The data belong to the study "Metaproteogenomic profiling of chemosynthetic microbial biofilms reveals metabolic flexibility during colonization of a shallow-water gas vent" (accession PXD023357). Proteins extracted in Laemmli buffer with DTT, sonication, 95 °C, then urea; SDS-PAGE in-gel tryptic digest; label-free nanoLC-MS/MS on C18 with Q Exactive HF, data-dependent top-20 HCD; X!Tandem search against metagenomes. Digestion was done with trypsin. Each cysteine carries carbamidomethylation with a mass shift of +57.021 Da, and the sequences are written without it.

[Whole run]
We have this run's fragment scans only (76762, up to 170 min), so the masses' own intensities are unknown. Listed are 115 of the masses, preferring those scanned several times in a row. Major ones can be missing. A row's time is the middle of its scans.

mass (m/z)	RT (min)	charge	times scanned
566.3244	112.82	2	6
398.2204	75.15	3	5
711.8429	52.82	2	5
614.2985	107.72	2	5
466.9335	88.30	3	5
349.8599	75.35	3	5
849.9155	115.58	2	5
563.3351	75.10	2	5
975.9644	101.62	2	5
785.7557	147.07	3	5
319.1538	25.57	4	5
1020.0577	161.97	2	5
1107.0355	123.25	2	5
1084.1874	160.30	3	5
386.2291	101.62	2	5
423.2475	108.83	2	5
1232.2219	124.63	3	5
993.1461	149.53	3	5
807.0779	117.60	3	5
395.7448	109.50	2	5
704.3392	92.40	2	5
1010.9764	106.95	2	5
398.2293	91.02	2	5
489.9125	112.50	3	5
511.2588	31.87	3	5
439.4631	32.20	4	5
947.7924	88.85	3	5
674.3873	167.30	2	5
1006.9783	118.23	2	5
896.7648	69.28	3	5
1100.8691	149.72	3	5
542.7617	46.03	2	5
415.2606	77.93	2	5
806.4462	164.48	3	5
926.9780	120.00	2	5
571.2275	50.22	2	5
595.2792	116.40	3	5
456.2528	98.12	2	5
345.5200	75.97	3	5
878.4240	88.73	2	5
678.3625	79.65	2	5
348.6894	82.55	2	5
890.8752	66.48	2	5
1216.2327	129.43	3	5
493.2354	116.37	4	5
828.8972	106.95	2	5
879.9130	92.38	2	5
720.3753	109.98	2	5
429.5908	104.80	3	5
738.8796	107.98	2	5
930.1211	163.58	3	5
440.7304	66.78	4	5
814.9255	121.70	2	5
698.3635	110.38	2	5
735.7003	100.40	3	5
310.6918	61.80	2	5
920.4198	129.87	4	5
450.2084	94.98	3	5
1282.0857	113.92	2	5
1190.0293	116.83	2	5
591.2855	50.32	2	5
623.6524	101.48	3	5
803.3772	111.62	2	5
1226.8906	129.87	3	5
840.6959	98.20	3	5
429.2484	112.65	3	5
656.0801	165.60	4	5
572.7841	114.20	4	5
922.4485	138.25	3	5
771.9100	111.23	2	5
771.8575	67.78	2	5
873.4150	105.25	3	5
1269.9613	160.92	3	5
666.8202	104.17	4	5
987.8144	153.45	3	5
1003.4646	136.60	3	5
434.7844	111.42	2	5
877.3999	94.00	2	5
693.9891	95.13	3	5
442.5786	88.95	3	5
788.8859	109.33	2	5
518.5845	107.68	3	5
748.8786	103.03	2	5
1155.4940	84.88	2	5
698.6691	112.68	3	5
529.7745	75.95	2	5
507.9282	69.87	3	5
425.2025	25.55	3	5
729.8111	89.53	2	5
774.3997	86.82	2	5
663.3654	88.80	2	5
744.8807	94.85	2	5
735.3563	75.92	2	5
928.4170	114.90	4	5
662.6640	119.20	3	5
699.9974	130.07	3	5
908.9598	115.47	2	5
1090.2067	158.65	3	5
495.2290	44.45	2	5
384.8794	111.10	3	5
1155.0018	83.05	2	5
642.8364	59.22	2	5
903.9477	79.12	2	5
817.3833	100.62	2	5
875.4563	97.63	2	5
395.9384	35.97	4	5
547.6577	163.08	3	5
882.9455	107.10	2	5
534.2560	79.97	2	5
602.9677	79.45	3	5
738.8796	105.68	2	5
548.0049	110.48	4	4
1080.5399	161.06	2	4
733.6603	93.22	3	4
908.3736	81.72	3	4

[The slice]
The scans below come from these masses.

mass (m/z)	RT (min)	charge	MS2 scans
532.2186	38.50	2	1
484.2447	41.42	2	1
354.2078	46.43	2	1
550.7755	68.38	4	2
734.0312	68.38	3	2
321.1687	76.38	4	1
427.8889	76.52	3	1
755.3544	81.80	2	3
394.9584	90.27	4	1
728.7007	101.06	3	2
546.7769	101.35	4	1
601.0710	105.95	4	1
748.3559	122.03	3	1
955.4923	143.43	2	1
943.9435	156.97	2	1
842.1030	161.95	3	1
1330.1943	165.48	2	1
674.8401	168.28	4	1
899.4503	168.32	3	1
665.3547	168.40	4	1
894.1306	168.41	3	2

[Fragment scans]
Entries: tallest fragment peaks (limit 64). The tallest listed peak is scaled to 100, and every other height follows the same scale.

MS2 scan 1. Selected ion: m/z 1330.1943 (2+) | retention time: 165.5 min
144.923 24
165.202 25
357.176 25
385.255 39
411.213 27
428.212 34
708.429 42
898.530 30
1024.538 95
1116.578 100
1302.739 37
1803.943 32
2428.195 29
Peaks accounted for:
y19++	1116.578
y17++	1024.538
y3+	385.255
y11+	1302.739
b5+	428.212
y15+	1803.943
y8+	898.530
b4+	357.176
Candidate peptides:
- DLGAAPSPFN[Deamidated]SWLYIQGLETLPLR: 0.85
- other: 0.15

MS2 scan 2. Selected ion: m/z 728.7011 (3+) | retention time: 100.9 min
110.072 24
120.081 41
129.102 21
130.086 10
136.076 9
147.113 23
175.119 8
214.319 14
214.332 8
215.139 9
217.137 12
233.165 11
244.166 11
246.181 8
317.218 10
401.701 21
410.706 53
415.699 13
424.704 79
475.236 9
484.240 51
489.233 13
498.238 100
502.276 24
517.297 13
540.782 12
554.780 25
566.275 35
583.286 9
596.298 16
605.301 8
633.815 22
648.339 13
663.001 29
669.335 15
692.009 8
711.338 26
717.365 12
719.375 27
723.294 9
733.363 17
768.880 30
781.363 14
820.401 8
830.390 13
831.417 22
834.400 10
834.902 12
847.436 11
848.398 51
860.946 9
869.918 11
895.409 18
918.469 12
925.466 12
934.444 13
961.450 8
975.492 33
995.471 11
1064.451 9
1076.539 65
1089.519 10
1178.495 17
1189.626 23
Peaks accounted for:
b8++	498.238
b7++	424.704
y11+	1076.539
b7+	848.398
imm. F	120.081
y10+	975.492
b14++	768.880
y7+	719.375
b6+	711.338
b9++	554.780
imm. H	110.072
y1+	147.113
y12+	1189.626
b11++	633.815
y1-H2O+	129.102
b13++	733.363
b10-H2O++	596.298
b12++	669.335
b8-H2O++	489.233
y6+	648.339
b7-H2O++	415.699
b17++	934.444
b7-H2O+	830.390
y5+	517.297
y9+	918.469
b15++ M+1	834.902
b8+	995.471
b16++	869.918
y8+	847.436
y1-NH3+	130.086
y3+	317.218
b15++	834.400
b5+	583.286
IT internal	215.139
y2+	246.181
b18-NH3++	961.450
b10++	605.301
a7+	820.401
Candidate peptides:
- EAPREQHFITGAQAMAEAVK: 0.99

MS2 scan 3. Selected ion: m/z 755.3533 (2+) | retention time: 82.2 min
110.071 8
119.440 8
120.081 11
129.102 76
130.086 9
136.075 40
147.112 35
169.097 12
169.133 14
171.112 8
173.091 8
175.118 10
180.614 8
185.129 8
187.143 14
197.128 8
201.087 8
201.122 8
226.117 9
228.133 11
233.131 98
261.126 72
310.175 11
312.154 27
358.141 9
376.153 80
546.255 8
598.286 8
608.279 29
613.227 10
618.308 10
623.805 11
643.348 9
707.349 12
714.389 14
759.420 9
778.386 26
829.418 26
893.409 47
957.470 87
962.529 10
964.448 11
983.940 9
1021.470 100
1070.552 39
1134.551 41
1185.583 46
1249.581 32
Peaks accounted for:
y10+	1021.470
a2+	233.131
y10-CH4SO+	957.470
b3+	376.153
b2+	261.126
y8+	893.409
y12-CH4SO+	1185.583
y11+	1134.551
y11-CH4SO+	1070.552
y12+	1249.581
y5+	608.279
b3-CH4SO+	312.154
y8-CH4SO+	829.418
y7+	778.386
y7-CH4SO+	714.389
y6+	707.349
y9+	964.448
VQ internal	228.133
y1+	175.118
b3-H2O+	358.141
y6-CH4SO+	643.348
LG internal	171.112
b2-CH4SO+	197.128
b5+	546.255
Candidate peptides:
- M[Oxidation]LDLGADAVQM[Oxidation]GTR: 0.99

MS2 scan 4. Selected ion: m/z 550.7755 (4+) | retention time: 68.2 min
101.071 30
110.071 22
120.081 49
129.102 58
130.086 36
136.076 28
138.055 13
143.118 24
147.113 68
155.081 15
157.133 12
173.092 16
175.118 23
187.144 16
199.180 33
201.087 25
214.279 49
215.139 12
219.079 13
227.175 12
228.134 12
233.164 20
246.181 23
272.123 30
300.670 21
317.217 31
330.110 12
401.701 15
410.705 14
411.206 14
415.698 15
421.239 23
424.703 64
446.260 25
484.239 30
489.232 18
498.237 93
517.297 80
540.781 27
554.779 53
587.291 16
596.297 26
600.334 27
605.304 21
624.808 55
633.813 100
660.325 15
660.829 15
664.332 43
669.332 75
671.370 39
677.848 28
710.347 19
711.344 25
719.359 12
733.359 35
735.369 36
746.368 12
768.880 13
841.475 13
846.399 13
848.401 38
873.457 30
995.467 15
Compared with scan 2, this peptide measures about 15.99 Da heavier. Recurring here: that scan's b11++, b12++, b13++, b14++, y1+, y2+, y3+ and y5+. Shifted by that mass: that scan's y6+ to 664.332, y7+ to 735.369.
Peaks accounted for:
b11++	633.813
b8++	498.237
y5+	517.297
b12++	669.332
y1+	147.113
b7++	424.703
y1-H2O+	129.102
b11-H2O++	624.808
b9++	554.779
imm. F	120.081
y6+	664.332
y7-CH4SO+	671.370
b7+	848.401
y1-NH3+	130.086
y7+	735.369
b13++	733.359
y3+	317.217
imm. Q	101.071
AEA internal	272.123
y6-CH4SO+	600.334
b10-H2O++	596.297
b6+	711.344
y4+	446.260
b2+	201.087
y2+	246.181
imm. H	110.071
b10++	605.304
b8-H2O++	489.232
IT-CO internal	187.144
a2+	173.092
b12-H2O++ M+1	660.829
b8+	995.467
b12-H2O++	660.325
b7-H2O++	415.698
y8-NH3+	846.399
AM[Oxidation] internal	219.079
b14++	768.880
IT internal	215.139
Candidate peptides:
- EAPREQHFITGAQAM[Oxidation]AEAVK: 0.99

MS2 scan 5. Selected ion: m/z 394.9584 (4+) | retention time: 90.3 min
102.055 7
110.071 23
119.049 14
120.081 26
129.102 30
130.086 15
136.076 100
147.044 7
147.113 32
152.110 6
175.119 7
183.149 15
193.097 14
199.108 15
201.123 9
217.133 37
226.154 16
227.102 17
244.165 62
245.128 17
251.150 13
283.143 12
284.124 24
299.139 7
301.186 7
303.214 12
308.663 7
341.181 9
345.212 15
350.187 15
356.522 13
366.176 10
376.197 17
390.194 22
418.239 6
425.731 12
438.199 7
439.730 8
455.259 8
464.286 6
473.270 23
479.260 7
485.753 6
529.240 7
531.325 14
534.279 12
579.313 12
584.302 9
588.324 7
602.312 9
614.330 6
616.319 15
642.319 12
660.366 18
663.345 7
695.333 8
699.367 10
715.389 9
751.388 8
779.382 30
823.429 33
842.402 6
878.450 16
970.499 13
Peaks accounted for:
y2+	244.165
y1+	147.113
b6+	779.382
y1-H2O+	129.102
imm. F	120.081
PEG internal	284.124
imm. H	110.071
y5+	473.270
b6++	390.194
b7+	878.450
y2-H2O+	226.154
y1-NH3+	130.086
y7++	350.187
y3+	345.212
b5+	642.319
y7+	699.367
y6+	602.312
y7-H2O++	341.181
y6-H2O+	584.302
y5-H2O+	455.259
b7++	439.730
a6+	751.388
b4+	529.240
imm. E	102.055
a5+	614.330
Candidate peptides:
- FDLH[Oxidation]IHVPEGATPK: 0.65
- FDLHIH[Oxidation]VPEGATPK: 0.05
- other: 0.30
The fragments leave the site open.

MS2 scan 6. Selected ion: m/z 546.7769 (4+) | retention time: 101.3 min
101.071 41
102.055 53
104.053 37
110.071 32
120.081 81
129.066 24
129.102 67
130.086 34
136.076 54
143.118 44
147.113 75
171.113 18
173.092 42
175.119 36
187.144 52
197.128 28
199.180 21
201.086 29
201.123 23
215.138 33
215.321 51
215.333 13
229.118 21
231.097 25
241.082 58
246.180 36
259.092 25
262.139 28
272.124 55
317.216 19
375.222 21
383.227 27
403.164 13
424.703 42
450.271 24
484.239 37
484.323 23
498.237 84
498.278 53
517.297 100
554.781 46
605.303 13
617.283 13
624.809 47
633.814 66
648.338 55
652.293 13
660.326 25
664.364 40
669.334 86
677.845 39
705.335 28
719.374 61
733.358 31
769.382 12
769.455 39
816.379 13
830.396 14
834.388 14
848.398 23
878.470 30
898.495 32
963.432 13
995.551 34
The same neutral mass as scan 2, in a different charge state and at about the same time. The peaks in common include scan 2's b12++, b13++, y1+, y2+, y3+, y5+, y6+ and y7+.
Peaks accounted for:
y5+	517.297
b12++	669.334
b8++	498.237
imm. F	120.081
y1+	147.113
y1-H2O+	129.102
b11++	633.814
y7+	719.374
AEA internal	272.124
y6+	648.338
a1+	102.055
IT-CO internal	187.144
b11-H2O++	624.809
b9++	554.781
AV-CO internal	143.118
a2+	173.092
b7++	424.703
imm. Q	101.071
imm. M	104.053
y2+	246.180
y1-NH3+	130.086
IT internal	215.138
imm. H	110.071
b13++	733.358
b2+	201.086
IT-H2O internal	197.128
b12-H2O++	660.326
GA internal	129.066
b7+	848.398
y3+	317.216
AV internal	171.113
b7-H2O+	830.396
b10++	605.303
AMAE internal	403.164
Candidate peptides:
- EAPREQHFITGAQAMAEAVK: 0.99

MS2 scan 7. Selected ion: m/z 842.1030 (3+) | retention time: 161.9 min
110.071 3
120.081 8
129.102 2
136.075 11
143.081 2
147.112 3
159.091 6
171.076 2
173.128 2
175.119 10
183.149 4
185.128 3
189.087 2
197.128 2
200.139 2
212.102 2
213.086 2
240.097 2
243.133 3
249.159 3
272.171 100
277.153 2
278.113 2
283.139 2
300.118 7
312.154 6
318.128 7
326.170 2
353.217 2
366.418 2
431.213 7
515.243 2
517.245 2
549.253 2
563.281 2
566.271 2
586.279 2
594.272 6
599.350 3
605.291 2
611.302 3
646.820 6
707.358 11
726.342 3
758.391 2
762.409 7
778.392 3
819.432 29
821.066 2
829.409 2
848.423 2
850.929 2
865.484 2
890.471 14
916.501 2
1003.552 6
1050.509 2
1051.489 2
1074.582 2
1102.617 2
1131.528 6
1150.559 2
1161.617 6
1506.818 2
Peaks accounted for:
y2+	272.171
y7+	819.432
y8+	890.471
b6+	707.358
imm. Y	136.075
y1+	175.119
b3+	318.128
b4+	431.213
b3-H2O+	300.118
y6+	762.409
y9+	1003.552
b5+	594.272
VDP internal	312.154
y11+	1161.617
b7+	778.392
IY-CO internal	249.159
EI internal	243.133
LA internal	185.128
y5+	599.350
y10+	1074.582
b11+	1150.559
b10+	1051.489
AA internal	143.081
DP internal	213.086
IY internal	277.153
b2+	189.087
b2-H2O+	171.076
Candidate peptides:
- TSEIYLAN[Deamidated]SAVAAASALAGYLVDPR: 0.90

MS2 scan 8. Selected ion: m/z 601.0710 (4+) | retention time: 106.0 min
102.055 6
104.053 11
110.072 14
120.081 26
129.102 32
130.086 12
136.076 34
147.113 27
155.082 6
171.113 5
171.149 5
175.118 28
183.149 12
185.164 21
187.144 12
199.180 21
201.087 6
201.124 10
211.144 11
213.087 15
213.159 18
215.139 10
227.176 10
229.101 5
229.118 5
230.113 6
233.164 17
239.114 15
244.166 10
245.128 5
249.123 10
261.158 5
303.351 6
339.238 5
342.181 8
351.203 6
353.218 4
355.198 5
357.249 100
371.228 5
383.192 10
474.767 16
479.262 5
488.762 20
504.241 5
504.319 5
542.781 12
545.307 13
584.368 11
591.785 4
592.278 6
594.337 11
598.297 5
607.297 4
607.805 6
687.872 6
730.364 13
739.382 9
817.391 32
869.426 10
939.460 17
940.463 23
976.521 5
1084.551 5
Peaks accounted for:
y1-H2O+	129.102
y8+	817.391
y1+	147.113
imm. F	120.081
b9++	488.762
b2+	239.114
imm. H	110.072
y7+	730.364
b10++	545.307
y1-NH3+	130.086
y11++	542.781
b5+	594.337
PDAV internal	383.192
imm. E	102.055
b13++	687.872
y3+	351.203
KLP internal	339.238
b9+	976.521
GPLS internal	355.198
y4+	479.262
y12-H2O++	598.297
y11+	1084.551
y12++	607.297
Candidate peptides:
- THNKLPDAVIVEGPLSGGHQGFK: 0.99

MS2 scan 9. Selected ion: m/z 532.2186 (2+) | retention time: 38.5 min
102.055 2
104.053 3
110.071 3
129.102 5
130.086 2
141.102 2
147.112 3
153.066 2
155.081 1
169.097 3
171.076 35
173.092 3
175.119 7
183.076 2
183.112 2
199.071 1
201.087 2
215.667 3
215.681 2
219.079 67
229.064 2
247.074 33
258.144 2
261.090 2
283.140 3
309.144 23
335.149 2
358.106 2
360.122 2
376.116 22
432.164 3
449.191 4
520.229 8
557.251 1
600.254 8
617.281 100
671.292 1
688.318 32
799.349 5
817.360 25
Peaks accounted for:
y5+	617.281
a2+	219.079
b2+	247.074
y6+	688.318
y7+	817.360
y5++	309.144
b3+	376.116
y5-NH3+	600.254
y4+	520.229
y1+	175.119
y7-H2O+	799.349
y3+	449.191
y3-NH3+	432.164
PAN internal	283.140
imm. M	104.053
EA-CO internal	173.092
AP internal	169.097
EA internal	201.087
EA-H2O internal	183.076
ME internal	261.090
b2-H2O+	229.064
y2+	335.149
b3-H2O+	358.106
AP-CO internal	141.102
imm. E	102.055
y6-NH3+	671.292
Candidate peptides:
- DMEAPANCR: 0.99

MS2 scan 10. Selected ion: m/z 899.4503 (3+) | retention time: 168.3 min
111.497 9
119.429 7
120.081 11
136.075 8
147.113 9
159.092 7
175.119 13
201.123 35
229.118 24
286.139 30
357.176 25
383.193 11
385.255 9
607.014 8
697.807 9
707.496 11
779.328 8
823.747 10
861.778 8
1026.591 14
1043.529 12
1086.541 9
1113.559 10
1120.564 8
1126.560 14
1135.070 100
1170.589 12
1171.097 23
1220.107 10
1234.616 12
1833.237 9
Peaks accounted for:
y19++	1135.070
a2+	201.123
b3+	286.139
b4+	357.176
b2+	229.118
y20++ M+1	1171.097
y19-NH3++	1126.560
y1+	175.119
y22++	1234.616
y20++	1170.589
imm. F	120.081
y3+	385.255
y18++	1086.541
imm. Y	136.075
imm. W	159.092
Candidate peptides:
- DLGAAPSPFNSWLYIQGLETLPLR + a calcium ion in place of two protons (+37.947 Da) (site open): 0.40
- other: 0.60

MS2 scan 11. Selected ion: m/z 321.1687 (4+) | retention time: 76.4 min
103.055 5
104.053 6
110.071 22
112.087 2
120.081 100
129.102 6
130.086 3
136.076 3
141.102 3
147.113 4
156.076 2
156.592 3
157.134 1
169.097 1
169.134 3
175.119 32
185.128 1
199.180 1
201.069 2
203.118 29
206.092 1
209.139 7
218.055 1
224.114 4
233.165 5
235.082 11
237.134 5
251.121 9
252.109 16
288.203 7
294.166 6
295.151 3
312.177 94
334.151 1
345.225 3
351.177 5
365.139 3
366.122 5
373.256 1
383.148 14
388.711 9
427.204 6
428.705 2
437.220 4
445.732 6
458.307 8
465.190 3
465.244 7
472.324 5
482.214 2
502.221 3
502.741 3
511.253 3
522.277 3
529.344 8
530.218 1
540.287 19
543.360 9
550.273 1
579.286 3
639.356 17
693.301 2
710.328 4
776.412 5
Peaks accounted for:
imm. F	120.081
y2+	312.177
y1+	175.119
imm. H	110.071
y4+	540.287
y5+	639.356
NH internal	252.109
MNH internal	383.148
y6++	388.711
HV-CO internal	209.139
HVLD internal	465.244
y7++	445.732
y3+	427.204
y2-H2O+	294.166
imm. M	104.053
a2+	233.165
NHV internal	351.177
y6+	776.412
HV internal	237.134
NH-CO internal	224.114
y7-NH3++	437.220
y2++	156.592
y8++	511.253
y4-H2O+	522.277
y8-NH3++	502.741
y2-NH3+	295.151
MNHV internal	482.214
imm. R-NH3	112.087
FMNH internal	530.218
Candidate peptides:
- IFMNHVLDHR: 0.99

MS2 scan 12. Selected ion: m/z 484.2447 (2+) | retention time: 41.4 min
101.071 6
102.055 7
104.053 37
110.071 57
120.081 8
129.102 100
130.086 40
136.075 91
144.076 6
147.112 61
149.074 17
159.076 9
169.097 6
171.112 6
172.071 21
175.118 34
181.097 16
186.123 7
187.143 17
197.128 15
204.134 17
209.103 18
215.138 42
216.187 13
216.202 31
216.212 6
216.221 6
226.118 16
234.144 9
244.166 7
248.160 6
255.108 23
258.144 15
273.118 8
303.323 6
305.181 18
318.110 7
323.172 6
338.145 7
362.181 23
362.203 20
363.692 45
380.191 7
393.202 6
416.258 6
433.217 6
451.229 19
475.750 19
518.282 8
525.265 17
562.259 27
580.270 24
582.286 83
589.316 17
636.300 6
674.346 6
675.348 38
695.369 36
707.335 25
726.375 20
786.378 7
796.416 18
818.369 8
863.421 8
Peaks accounted for:
y1-H2O+	129.102
imm. Y	136.075
y6+	582.286
y1+	147.112
y1-NH3+	130.086
y7+	695.369
b3-H2O+	255.108
b2+	172.071
y4+	362.203
y3+	305.181
y8+	796.416
y2+	204.134
y5+	525.265
b3+	273.118
y2-H2O+	186.123
a2+	144.076
Candidate peptides:
- NGTIGYGTGK: 0.99

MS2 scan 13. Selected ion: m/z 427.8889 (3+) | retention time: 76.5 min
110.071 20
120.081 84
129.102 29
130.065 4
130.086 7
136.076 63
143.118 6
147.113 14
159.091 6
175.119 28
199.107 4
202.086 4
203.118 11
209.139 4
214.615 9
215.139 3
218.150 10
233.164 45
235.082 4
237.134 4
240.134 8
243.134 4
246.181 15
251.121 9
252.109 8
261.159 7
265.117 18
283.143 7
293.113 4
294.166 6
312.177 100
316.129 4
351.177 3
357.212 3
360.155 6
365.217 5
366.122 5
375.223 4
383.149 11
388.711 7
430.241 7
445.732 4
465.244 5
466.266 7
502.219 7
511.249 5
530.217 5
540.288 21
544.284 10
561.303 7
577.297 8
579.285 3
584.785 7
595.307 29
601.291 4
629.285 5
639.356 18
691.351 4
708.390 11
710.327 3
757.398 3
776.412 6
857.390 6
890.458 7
Same neutral mass as scan 11, at another charge and at about the same time. Shared peaks include that scan's y1+, y2+, y4+, y5+, y6+, y6++, y7++ and y8++.
Peaks accounted for:
y2+	312.177
imm. F	120.081
a2+	233.164
y1+	175.119
y4+	540.288
imm. H	110.071
y5+	639.356
MNH internal	383.149
NH internal	252.109
y9++	584.785
b2+	261.159
y6++	388.711
y7+	890.458
y6+	776.412
y2-H2O+	294.166
FMNH internal	530.217
y8++	511.249
HVLD internal	465.244
HV internal	237.134
HV-CO internal	209.139
y7++	445.732
NHV internal	351.177
Candidate peptides:
- IFMNHVLDHR: 0.99

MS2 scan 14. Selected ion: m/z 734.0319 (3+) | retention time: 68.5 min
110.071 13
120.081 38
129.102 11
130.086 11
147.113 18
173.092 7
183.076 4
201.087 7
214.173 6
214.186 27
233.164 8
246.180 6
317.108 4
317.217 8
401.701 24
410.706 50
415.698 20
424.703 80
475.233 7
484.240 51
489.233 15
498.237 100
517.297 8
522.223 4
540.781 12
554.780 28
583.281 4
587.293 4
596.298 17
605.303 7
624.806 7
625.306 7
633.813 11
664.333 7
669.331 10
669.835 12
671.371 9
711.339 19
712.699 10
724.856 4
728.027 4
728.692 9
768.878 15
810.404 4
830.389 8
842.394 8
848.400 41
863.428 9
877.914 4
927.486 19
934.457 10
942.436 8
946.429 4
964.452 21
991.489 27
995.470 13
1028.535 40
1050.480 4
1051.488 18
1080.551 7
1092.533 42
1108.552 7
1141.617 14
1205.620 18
The same neutral mass as scan 4, in a different charge state and at about the same time. The peaks in common include that scan's b11++, b12++, b14++, y1+, y2+, y3+, y5+ and y6+.
Peaks accounted for:
b8++	498.237
b7++	424.703
y11+	1092.533
b7+	848.400
y11-CH4SO+	1028.535
imm. F	120.081
b9++	554.780
y10+	991.489
b7-H2O++	415.698
b6+	711.339
y10-CH4SO+	927.486
y1+	147.113
y12+	1205.620
b10-H2O++	596.298
b8-H2O++	489.233
b14++	768.878
y12-CH4SO+	1141.617
imm. H	110.071
b8+	995.470
b12++ M+1	669.835
y1-H2O+	129.102
b11++	633.813
y1-NH3+	130.086
y9+	934.457
parent-CH4SO+++	712.699
b12++	669.331
y7-CH4SO+	671.371
y8+	863.428
b15++	842.394
y5+	517.297
y3+	317.217
b7-H2O+	830.389
b17++	942.436
b10++	605.303
a9+	1080.551
a2+	173.092
b11-NH3++	625.306
b9+	1108.552
b2+	201.087
b11-H2O++	624.806
y6+	664.333
y2+	246.180
parent-H2O+++	728.027
b16++	877.914
b5+	583.281
b2-H2O+	183.076
Candidate peptides:
- EAPREQHFITGAQAM[Oxidation]AEAVK: 0.99

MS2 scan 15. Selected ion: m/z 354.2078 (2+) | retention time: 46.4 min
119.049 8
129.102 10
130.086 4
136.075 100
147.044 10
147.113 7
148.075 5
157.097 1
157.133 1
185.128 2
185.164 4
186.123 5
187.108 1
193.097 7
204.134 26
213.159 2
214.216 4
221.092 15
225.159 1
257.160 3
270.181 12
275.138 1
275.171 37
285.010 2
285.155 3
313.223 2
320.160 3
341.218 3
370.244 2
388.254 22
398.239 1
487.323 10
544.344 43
Peaks accounted for:
imm. Y	136.075
y6+	544.344
y3+	275.171
y2+	204.134
y4+	388.254
b2+	221.092
GVI internal	270.181
y1-H2O+	129.102
y5+	487.323
y1+	147.113
a2+	193.097
y2-H2O+	186.123
VI-CO internal	185.164
y1-NH3+	130.086
b3+	320.160
GVIA internal	341.218
y3-H2O+	257.160
VI internal	213.159
y4-H2O+	370.244
IA internal	185.128
GV internal	157.097
IA-CO internal	157.133
y2-NH3+	187.108
Candidate peptides:
- YGVIAGK: 0.99

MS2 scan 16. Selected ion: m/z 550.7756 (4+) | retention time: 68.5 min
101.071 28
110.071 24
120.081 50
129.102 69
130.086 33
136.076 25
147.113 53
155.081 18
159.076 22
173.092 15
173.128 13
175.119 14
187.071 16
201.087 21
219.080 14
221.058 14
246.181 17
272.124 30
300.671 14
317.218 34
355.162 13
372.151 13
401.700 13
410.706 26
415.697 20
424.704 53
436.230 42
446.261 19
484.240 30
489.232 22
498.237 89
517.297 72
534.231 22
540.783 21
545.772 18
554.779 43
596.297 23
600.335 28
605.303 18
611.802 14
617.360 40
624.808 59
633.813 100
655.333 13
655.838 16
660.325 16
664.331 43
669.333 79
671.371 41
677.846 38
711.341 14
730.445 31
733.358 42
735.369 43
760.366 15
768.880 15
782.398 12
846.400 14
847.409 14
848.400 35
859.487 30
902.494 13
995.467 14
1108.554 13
The same precursor as scan 4 and at about the same time. The peaks in common include scan 4's b14++, y1+, y2+, y3+, y4+, y5+, y6+ and y7+.
Peaks accounted for:
b11++	633.813
b8++	498.237
b12++	669.333
y5+	517.297
y1-H2O+	129.102
b11-H2O++	624.808
b7++	424.704
y1+	147.113
imm. F	120.081
y6+	664.331
y7+	735.369
b9++	554.779
b13++	733.358
b4-H2O+	436.230
y7-CH4SO+	671.371
b7+	848.400
y3+	317.218
y1-NH3+	130.086
AEA internal	272.124
y6-CH4SO+	600.335
imm. Q	101.071
imm. H	110.071
b10-H2O++	596.297
b8-H2O++	489.232
TG internal	159.076
b2+	201.087
b7-H2O++	415.697
y4+	446.261
b10++	605.303
b9-H2O++	545.772
y2+	246.181
b12-H2O++	660.325
b14-NH3++	760.366
a2+	173.092
b14++	768.880
b8+	995.467
b6+	711.341
AM[Oxidation] internal	219.080
y8-NH3+ M+1	847.409
y8-NH3+	846.400
b9+	1108.554
Candidate peptides:
- EAPREQHFITGAQAM[Oxidation]AEAVK: 0.99

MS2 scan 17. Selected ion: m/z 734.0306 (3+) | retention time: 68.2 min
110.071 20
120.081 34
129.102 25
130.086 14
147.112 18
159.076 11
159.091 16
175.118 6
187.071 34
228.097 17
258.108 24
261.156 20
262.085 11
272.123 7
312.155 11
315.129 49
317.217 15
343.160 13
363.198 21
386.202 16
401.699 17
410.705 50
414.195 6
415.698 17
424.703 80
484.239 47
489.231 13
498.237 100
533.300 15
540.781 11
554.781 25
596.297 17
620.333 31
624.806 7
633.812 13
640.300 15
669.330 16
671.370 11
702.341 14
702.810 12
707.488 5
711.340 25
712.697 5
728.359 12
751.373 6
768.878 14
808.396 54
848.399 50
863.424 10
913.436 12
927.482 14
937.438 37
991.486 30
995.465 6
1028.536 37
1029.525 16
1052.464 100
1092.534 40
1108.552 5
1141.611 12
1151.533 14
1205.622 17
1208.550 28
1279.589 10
Same neutral mass as scan 4, at another charge and at about the same time. The peaks in common include scan 4's b8+, b8++, b9++, b11++, b12++, b14++, y1+ and y3+.
Peaks accounted for:
b8++	498.237
b7++	424.703
b7+	848.399
y11+	1092.534
y11-CH4SO+	1028.536
imm. F	120.081
y10+	991.486
y1-H2O+	129.102
b6+	711.340
b9++	554.781
EQ internal	258.108
imm. H	110.071
y1+	147.112
y12+	1205.622
b10-H2O++	596.297
b7-H2O++	415.698
b12++	669.330
y3+	317.217
y10-CH4SO+	927.482
y1-NH3+	130.086
b14++	768.878
b11++	633.812
b8-H2O++	489.231
parent-NH3+++	728.359
y12-CH4SO+	1141.611
TG internal	159.076
y7-CH4SO+	671.370
y8+	863.424
AEA internal	272.123
b11-H2O++	624.806
b8+	995.465
parent-CH4SO+++	712.697
b9+	1108.552
Candidate peptides:
- EAPREQHFITGAQAM[Oxidation]AEAVK: 0.99

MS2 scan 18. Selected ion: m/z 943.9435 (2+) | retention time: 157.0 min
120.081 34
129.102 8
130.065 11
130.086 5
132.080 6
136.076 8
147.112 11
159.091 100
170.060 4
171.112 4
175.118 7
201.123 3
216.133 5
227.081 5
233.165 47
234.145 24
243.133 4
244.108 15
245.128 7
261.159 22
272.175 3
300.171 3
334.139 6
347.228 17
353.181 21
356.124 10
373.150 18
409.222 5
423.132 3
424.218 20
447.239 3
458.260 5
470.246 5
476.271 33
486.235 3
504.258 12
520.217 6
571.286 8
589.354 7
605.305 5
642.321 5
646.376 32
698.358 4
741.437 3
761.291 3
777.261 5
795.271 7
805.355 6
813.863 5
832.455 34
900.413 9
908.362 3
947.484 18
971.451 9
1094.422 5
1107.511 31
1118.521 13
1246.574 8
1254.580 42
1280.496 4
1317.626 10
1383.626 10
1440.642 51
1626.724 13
Peaks accounted for:
imm. W	159.091
y12+	1440.642
a2+	233.165
y10+	1254.580
imm. F	120.081
y7+	832.455
y4+	476.271
y6+	646.376
y9+	1107.511
y2+	234.145
b2+	261.159
WGE internal	373.150
y8+	947.484
y3+	347.228
WG internal	244.108
y13+	1626.724
b4+	504.258
y1+	147.112
y11+	1383.626
y1-H2O+	129.102
y5+	589.354
GEF internal	334.139
y13-NH3++	805.355
WGEF internal	520.217
y13++	813.863
y4-H2O+	458.260
y2-H2O+	216.133
y1-NH3+	130.086
IE internal	243.133
GI internal	171.112
FCD internal	423.132
b3+	447.239
LS internal	201.123
LWGE internal	486.235
LW-CO internal	272.175
LW internal	300.171
Candidate peptides:
- FLWGEFCDWGIELSK: 0.99

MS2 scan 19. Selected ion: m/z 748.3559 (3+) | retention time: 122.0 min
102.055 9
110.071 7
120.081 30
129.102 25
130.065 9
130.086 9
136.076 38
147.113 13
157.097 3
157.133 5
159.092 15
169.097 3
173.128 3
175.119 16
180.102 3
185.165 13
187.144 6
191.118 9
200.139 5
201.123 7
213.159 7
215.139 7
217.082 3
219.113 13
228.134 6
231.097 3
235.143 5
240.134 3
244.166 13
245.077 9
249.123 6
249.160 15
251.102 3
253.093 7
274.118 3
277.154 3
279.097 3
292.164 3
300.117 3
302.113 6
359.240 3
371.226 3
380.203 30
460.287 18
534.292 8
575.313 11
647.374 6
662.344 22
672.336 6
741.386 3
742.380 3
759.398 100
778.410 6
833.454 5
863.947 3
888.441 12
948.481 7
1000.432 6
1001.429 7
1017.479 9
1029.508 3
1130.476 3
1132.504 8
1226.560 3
Peaks accounted for: no assignments
Candidate peptides: no confident match

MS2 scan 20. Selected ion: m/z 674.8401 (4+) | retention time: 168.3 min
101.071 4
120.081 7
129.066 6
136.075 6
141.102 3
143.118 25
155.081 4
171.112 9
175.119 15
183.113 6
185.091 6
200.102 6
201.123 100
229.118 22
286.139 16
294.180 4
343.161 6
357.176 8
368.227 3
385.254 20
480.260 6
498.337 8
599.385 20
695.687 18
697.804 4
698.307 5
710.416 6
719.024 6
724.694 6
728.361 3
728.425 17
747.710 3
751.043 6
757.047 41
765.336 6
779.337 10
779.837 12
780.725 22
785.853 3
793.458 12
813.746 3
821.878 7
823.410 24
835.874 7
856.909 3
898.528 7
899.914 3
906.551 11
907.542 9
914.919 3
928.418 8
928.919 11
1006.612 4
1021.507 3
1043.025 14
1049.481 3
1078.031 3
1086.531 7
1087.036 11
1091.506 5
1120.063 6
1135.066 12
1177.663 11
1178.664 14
Peaks accounted for: no assignments
Candidate peptides: unknown

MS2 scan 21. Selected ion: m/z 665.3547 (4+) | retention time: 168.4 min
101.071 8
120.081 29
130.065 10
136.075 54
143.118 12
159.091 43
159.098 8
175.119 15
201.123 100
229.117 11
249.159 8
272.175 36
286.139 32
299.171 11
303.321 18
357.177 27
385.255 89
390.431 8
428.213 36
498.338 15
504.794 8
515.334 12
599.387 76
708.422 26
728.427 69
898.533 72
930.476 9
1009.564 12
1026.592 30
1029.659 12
Compared with scan 1, the neutral mass is about 0.98 Da lighter. Recurring here: scan 1's b4+, b5+, y3+ and y8+.
Peaks accounted for:
a2+	201.123
y3+	385.255
y5+	599.387
y8+	898.533
y6+	728.427
imm. Y	136.075
imm. W	159.091
b5+	428.213
b3+	286.139
y9+	1026.592
imm. F	120.081
b4+	357.177
y4+	498.338
y1+	175.119
y9-NH3+	1009.564
b2+	229.117
IQG internal	299.171
y9-H2O++	504.794
imm. Q	101.071
Candidate peptides:
- DLGAAPSPFNSWLYIQGLETLPLR: 0.99

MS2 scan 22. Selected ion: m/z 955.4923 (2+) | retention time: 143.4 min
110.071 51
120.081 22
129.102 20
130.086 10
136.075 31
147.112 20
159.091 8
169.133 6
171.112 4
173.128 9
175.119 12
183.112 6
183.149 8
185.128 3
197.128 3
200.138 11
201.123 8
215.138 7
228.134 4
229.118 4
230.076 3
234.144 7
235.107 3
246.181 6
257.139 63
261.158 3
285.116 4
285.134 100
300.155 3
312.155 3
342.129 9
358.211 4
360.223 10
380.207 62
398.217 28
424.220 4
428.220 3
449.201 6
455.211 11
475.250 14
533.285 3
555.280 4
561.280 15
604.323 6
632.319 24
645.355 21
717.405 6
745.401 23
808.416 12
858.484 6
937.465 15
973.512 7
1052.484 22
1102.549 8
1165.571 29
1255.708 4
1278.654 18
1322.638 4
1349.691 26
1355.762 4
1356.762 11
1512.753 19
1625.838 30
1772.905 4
Peaks accounted for:
b2+	285.134
a2+	257.139
b3-H2O+	380.207
imm. H	110.071
imm. Y	136.075
y14+	1625.838
y10+	1165.571
b3+	398.217
y12+	1349.691
b5+	632.319
b6+	745.401
imm. F	120.081
y9+	1052.484
y6+	645.355
y1-H2O+	129.102
y1+	147.112
y13+	1512.753
y11+	1278.654
y8+	937.465
b4+	561.280
y4+	475.250
y7+	808.416
y3+	360.223
y1-NH3+	130.086
ID-CO internal	201.123
b9+	1102.549
b8+	973.512
a5+	604.323
b7+	858.484
a6+	717.405
YGLD internal	449.201
y2+	246.181
y15+	1772.905
b11+	1322.638
GL internal	171.112
FLY internal	424.220
ID internal	229.118
AI internal	185.128
FL internal	261.158
YA internal	235.107
a4+	533.285
DN internal	230.076
Candidate peptides:
- HFLYAIIDEYGLDNVK: 0.99

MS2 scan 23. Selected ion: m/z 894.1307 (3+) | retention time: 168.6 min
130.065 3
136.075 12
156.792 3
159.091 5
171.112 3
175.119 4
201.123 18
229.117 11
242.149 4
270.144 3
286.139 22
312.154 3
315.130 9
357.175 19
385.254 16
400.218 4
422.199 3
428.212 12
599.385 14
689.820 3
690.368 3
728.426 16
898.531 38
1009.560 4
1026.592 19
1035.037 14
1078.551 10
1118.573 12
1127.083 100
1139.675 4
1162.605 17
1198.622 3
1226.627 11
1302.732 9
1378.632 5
Peaks accounted for: no assignments
Candidate peptides: no reliable match

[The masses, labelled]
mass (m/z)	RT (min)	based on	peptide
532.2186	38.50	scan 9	DMEAPANCR
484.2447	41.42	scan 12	NGTIGYGTGK
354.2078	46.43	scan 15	YGVIAGK
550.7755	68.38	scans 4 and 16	EAPREQHFITGAQAM[Oxidation]AEAVK
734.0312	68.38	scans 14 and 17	EAPREQHFITGAQAM[Oxidation]AEAVK
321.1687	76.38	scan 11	IFMNHVLDHR
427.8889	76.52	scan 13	IFMNHVLDHR
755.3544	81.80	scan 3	M[Oxidation]LDLGADAVQM[Oxidation]GTR
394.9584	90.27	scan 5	FDLH[Oxidation]IHVPEGATPK (uncertain)
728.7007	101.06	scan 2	EAPREQHFITGAQAMAEAVK
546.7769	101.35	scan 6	EAPREQHFITGAQAMAEAVK
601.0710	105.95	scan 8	THNKLPDAVIVEGPLSGGHQGFK
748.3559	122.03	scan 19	not assigned
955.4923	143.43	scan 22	HFLYAIIDEYGLDNVK
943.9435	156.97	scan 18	FLWGEFCDWGIELSK
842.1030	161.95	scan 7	TSEIYLAN[Deamidated]SAVAAASALAGYLVDPR
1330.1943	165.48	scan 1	DLGAAPSPFN[Deamidated]SWLYIQGLETLPLR
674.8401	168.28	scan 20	not assigned
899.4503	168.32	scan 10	DLGAAPSPFNSWLYIQGLETLPLR and a calcium ion in place of two protons (+37.947 Da), position not fixed by the fragments (only a guess)
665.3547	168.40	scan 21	DLGAAPSPFNSWLYIQGLETLPLR
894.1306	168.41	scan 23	not assigned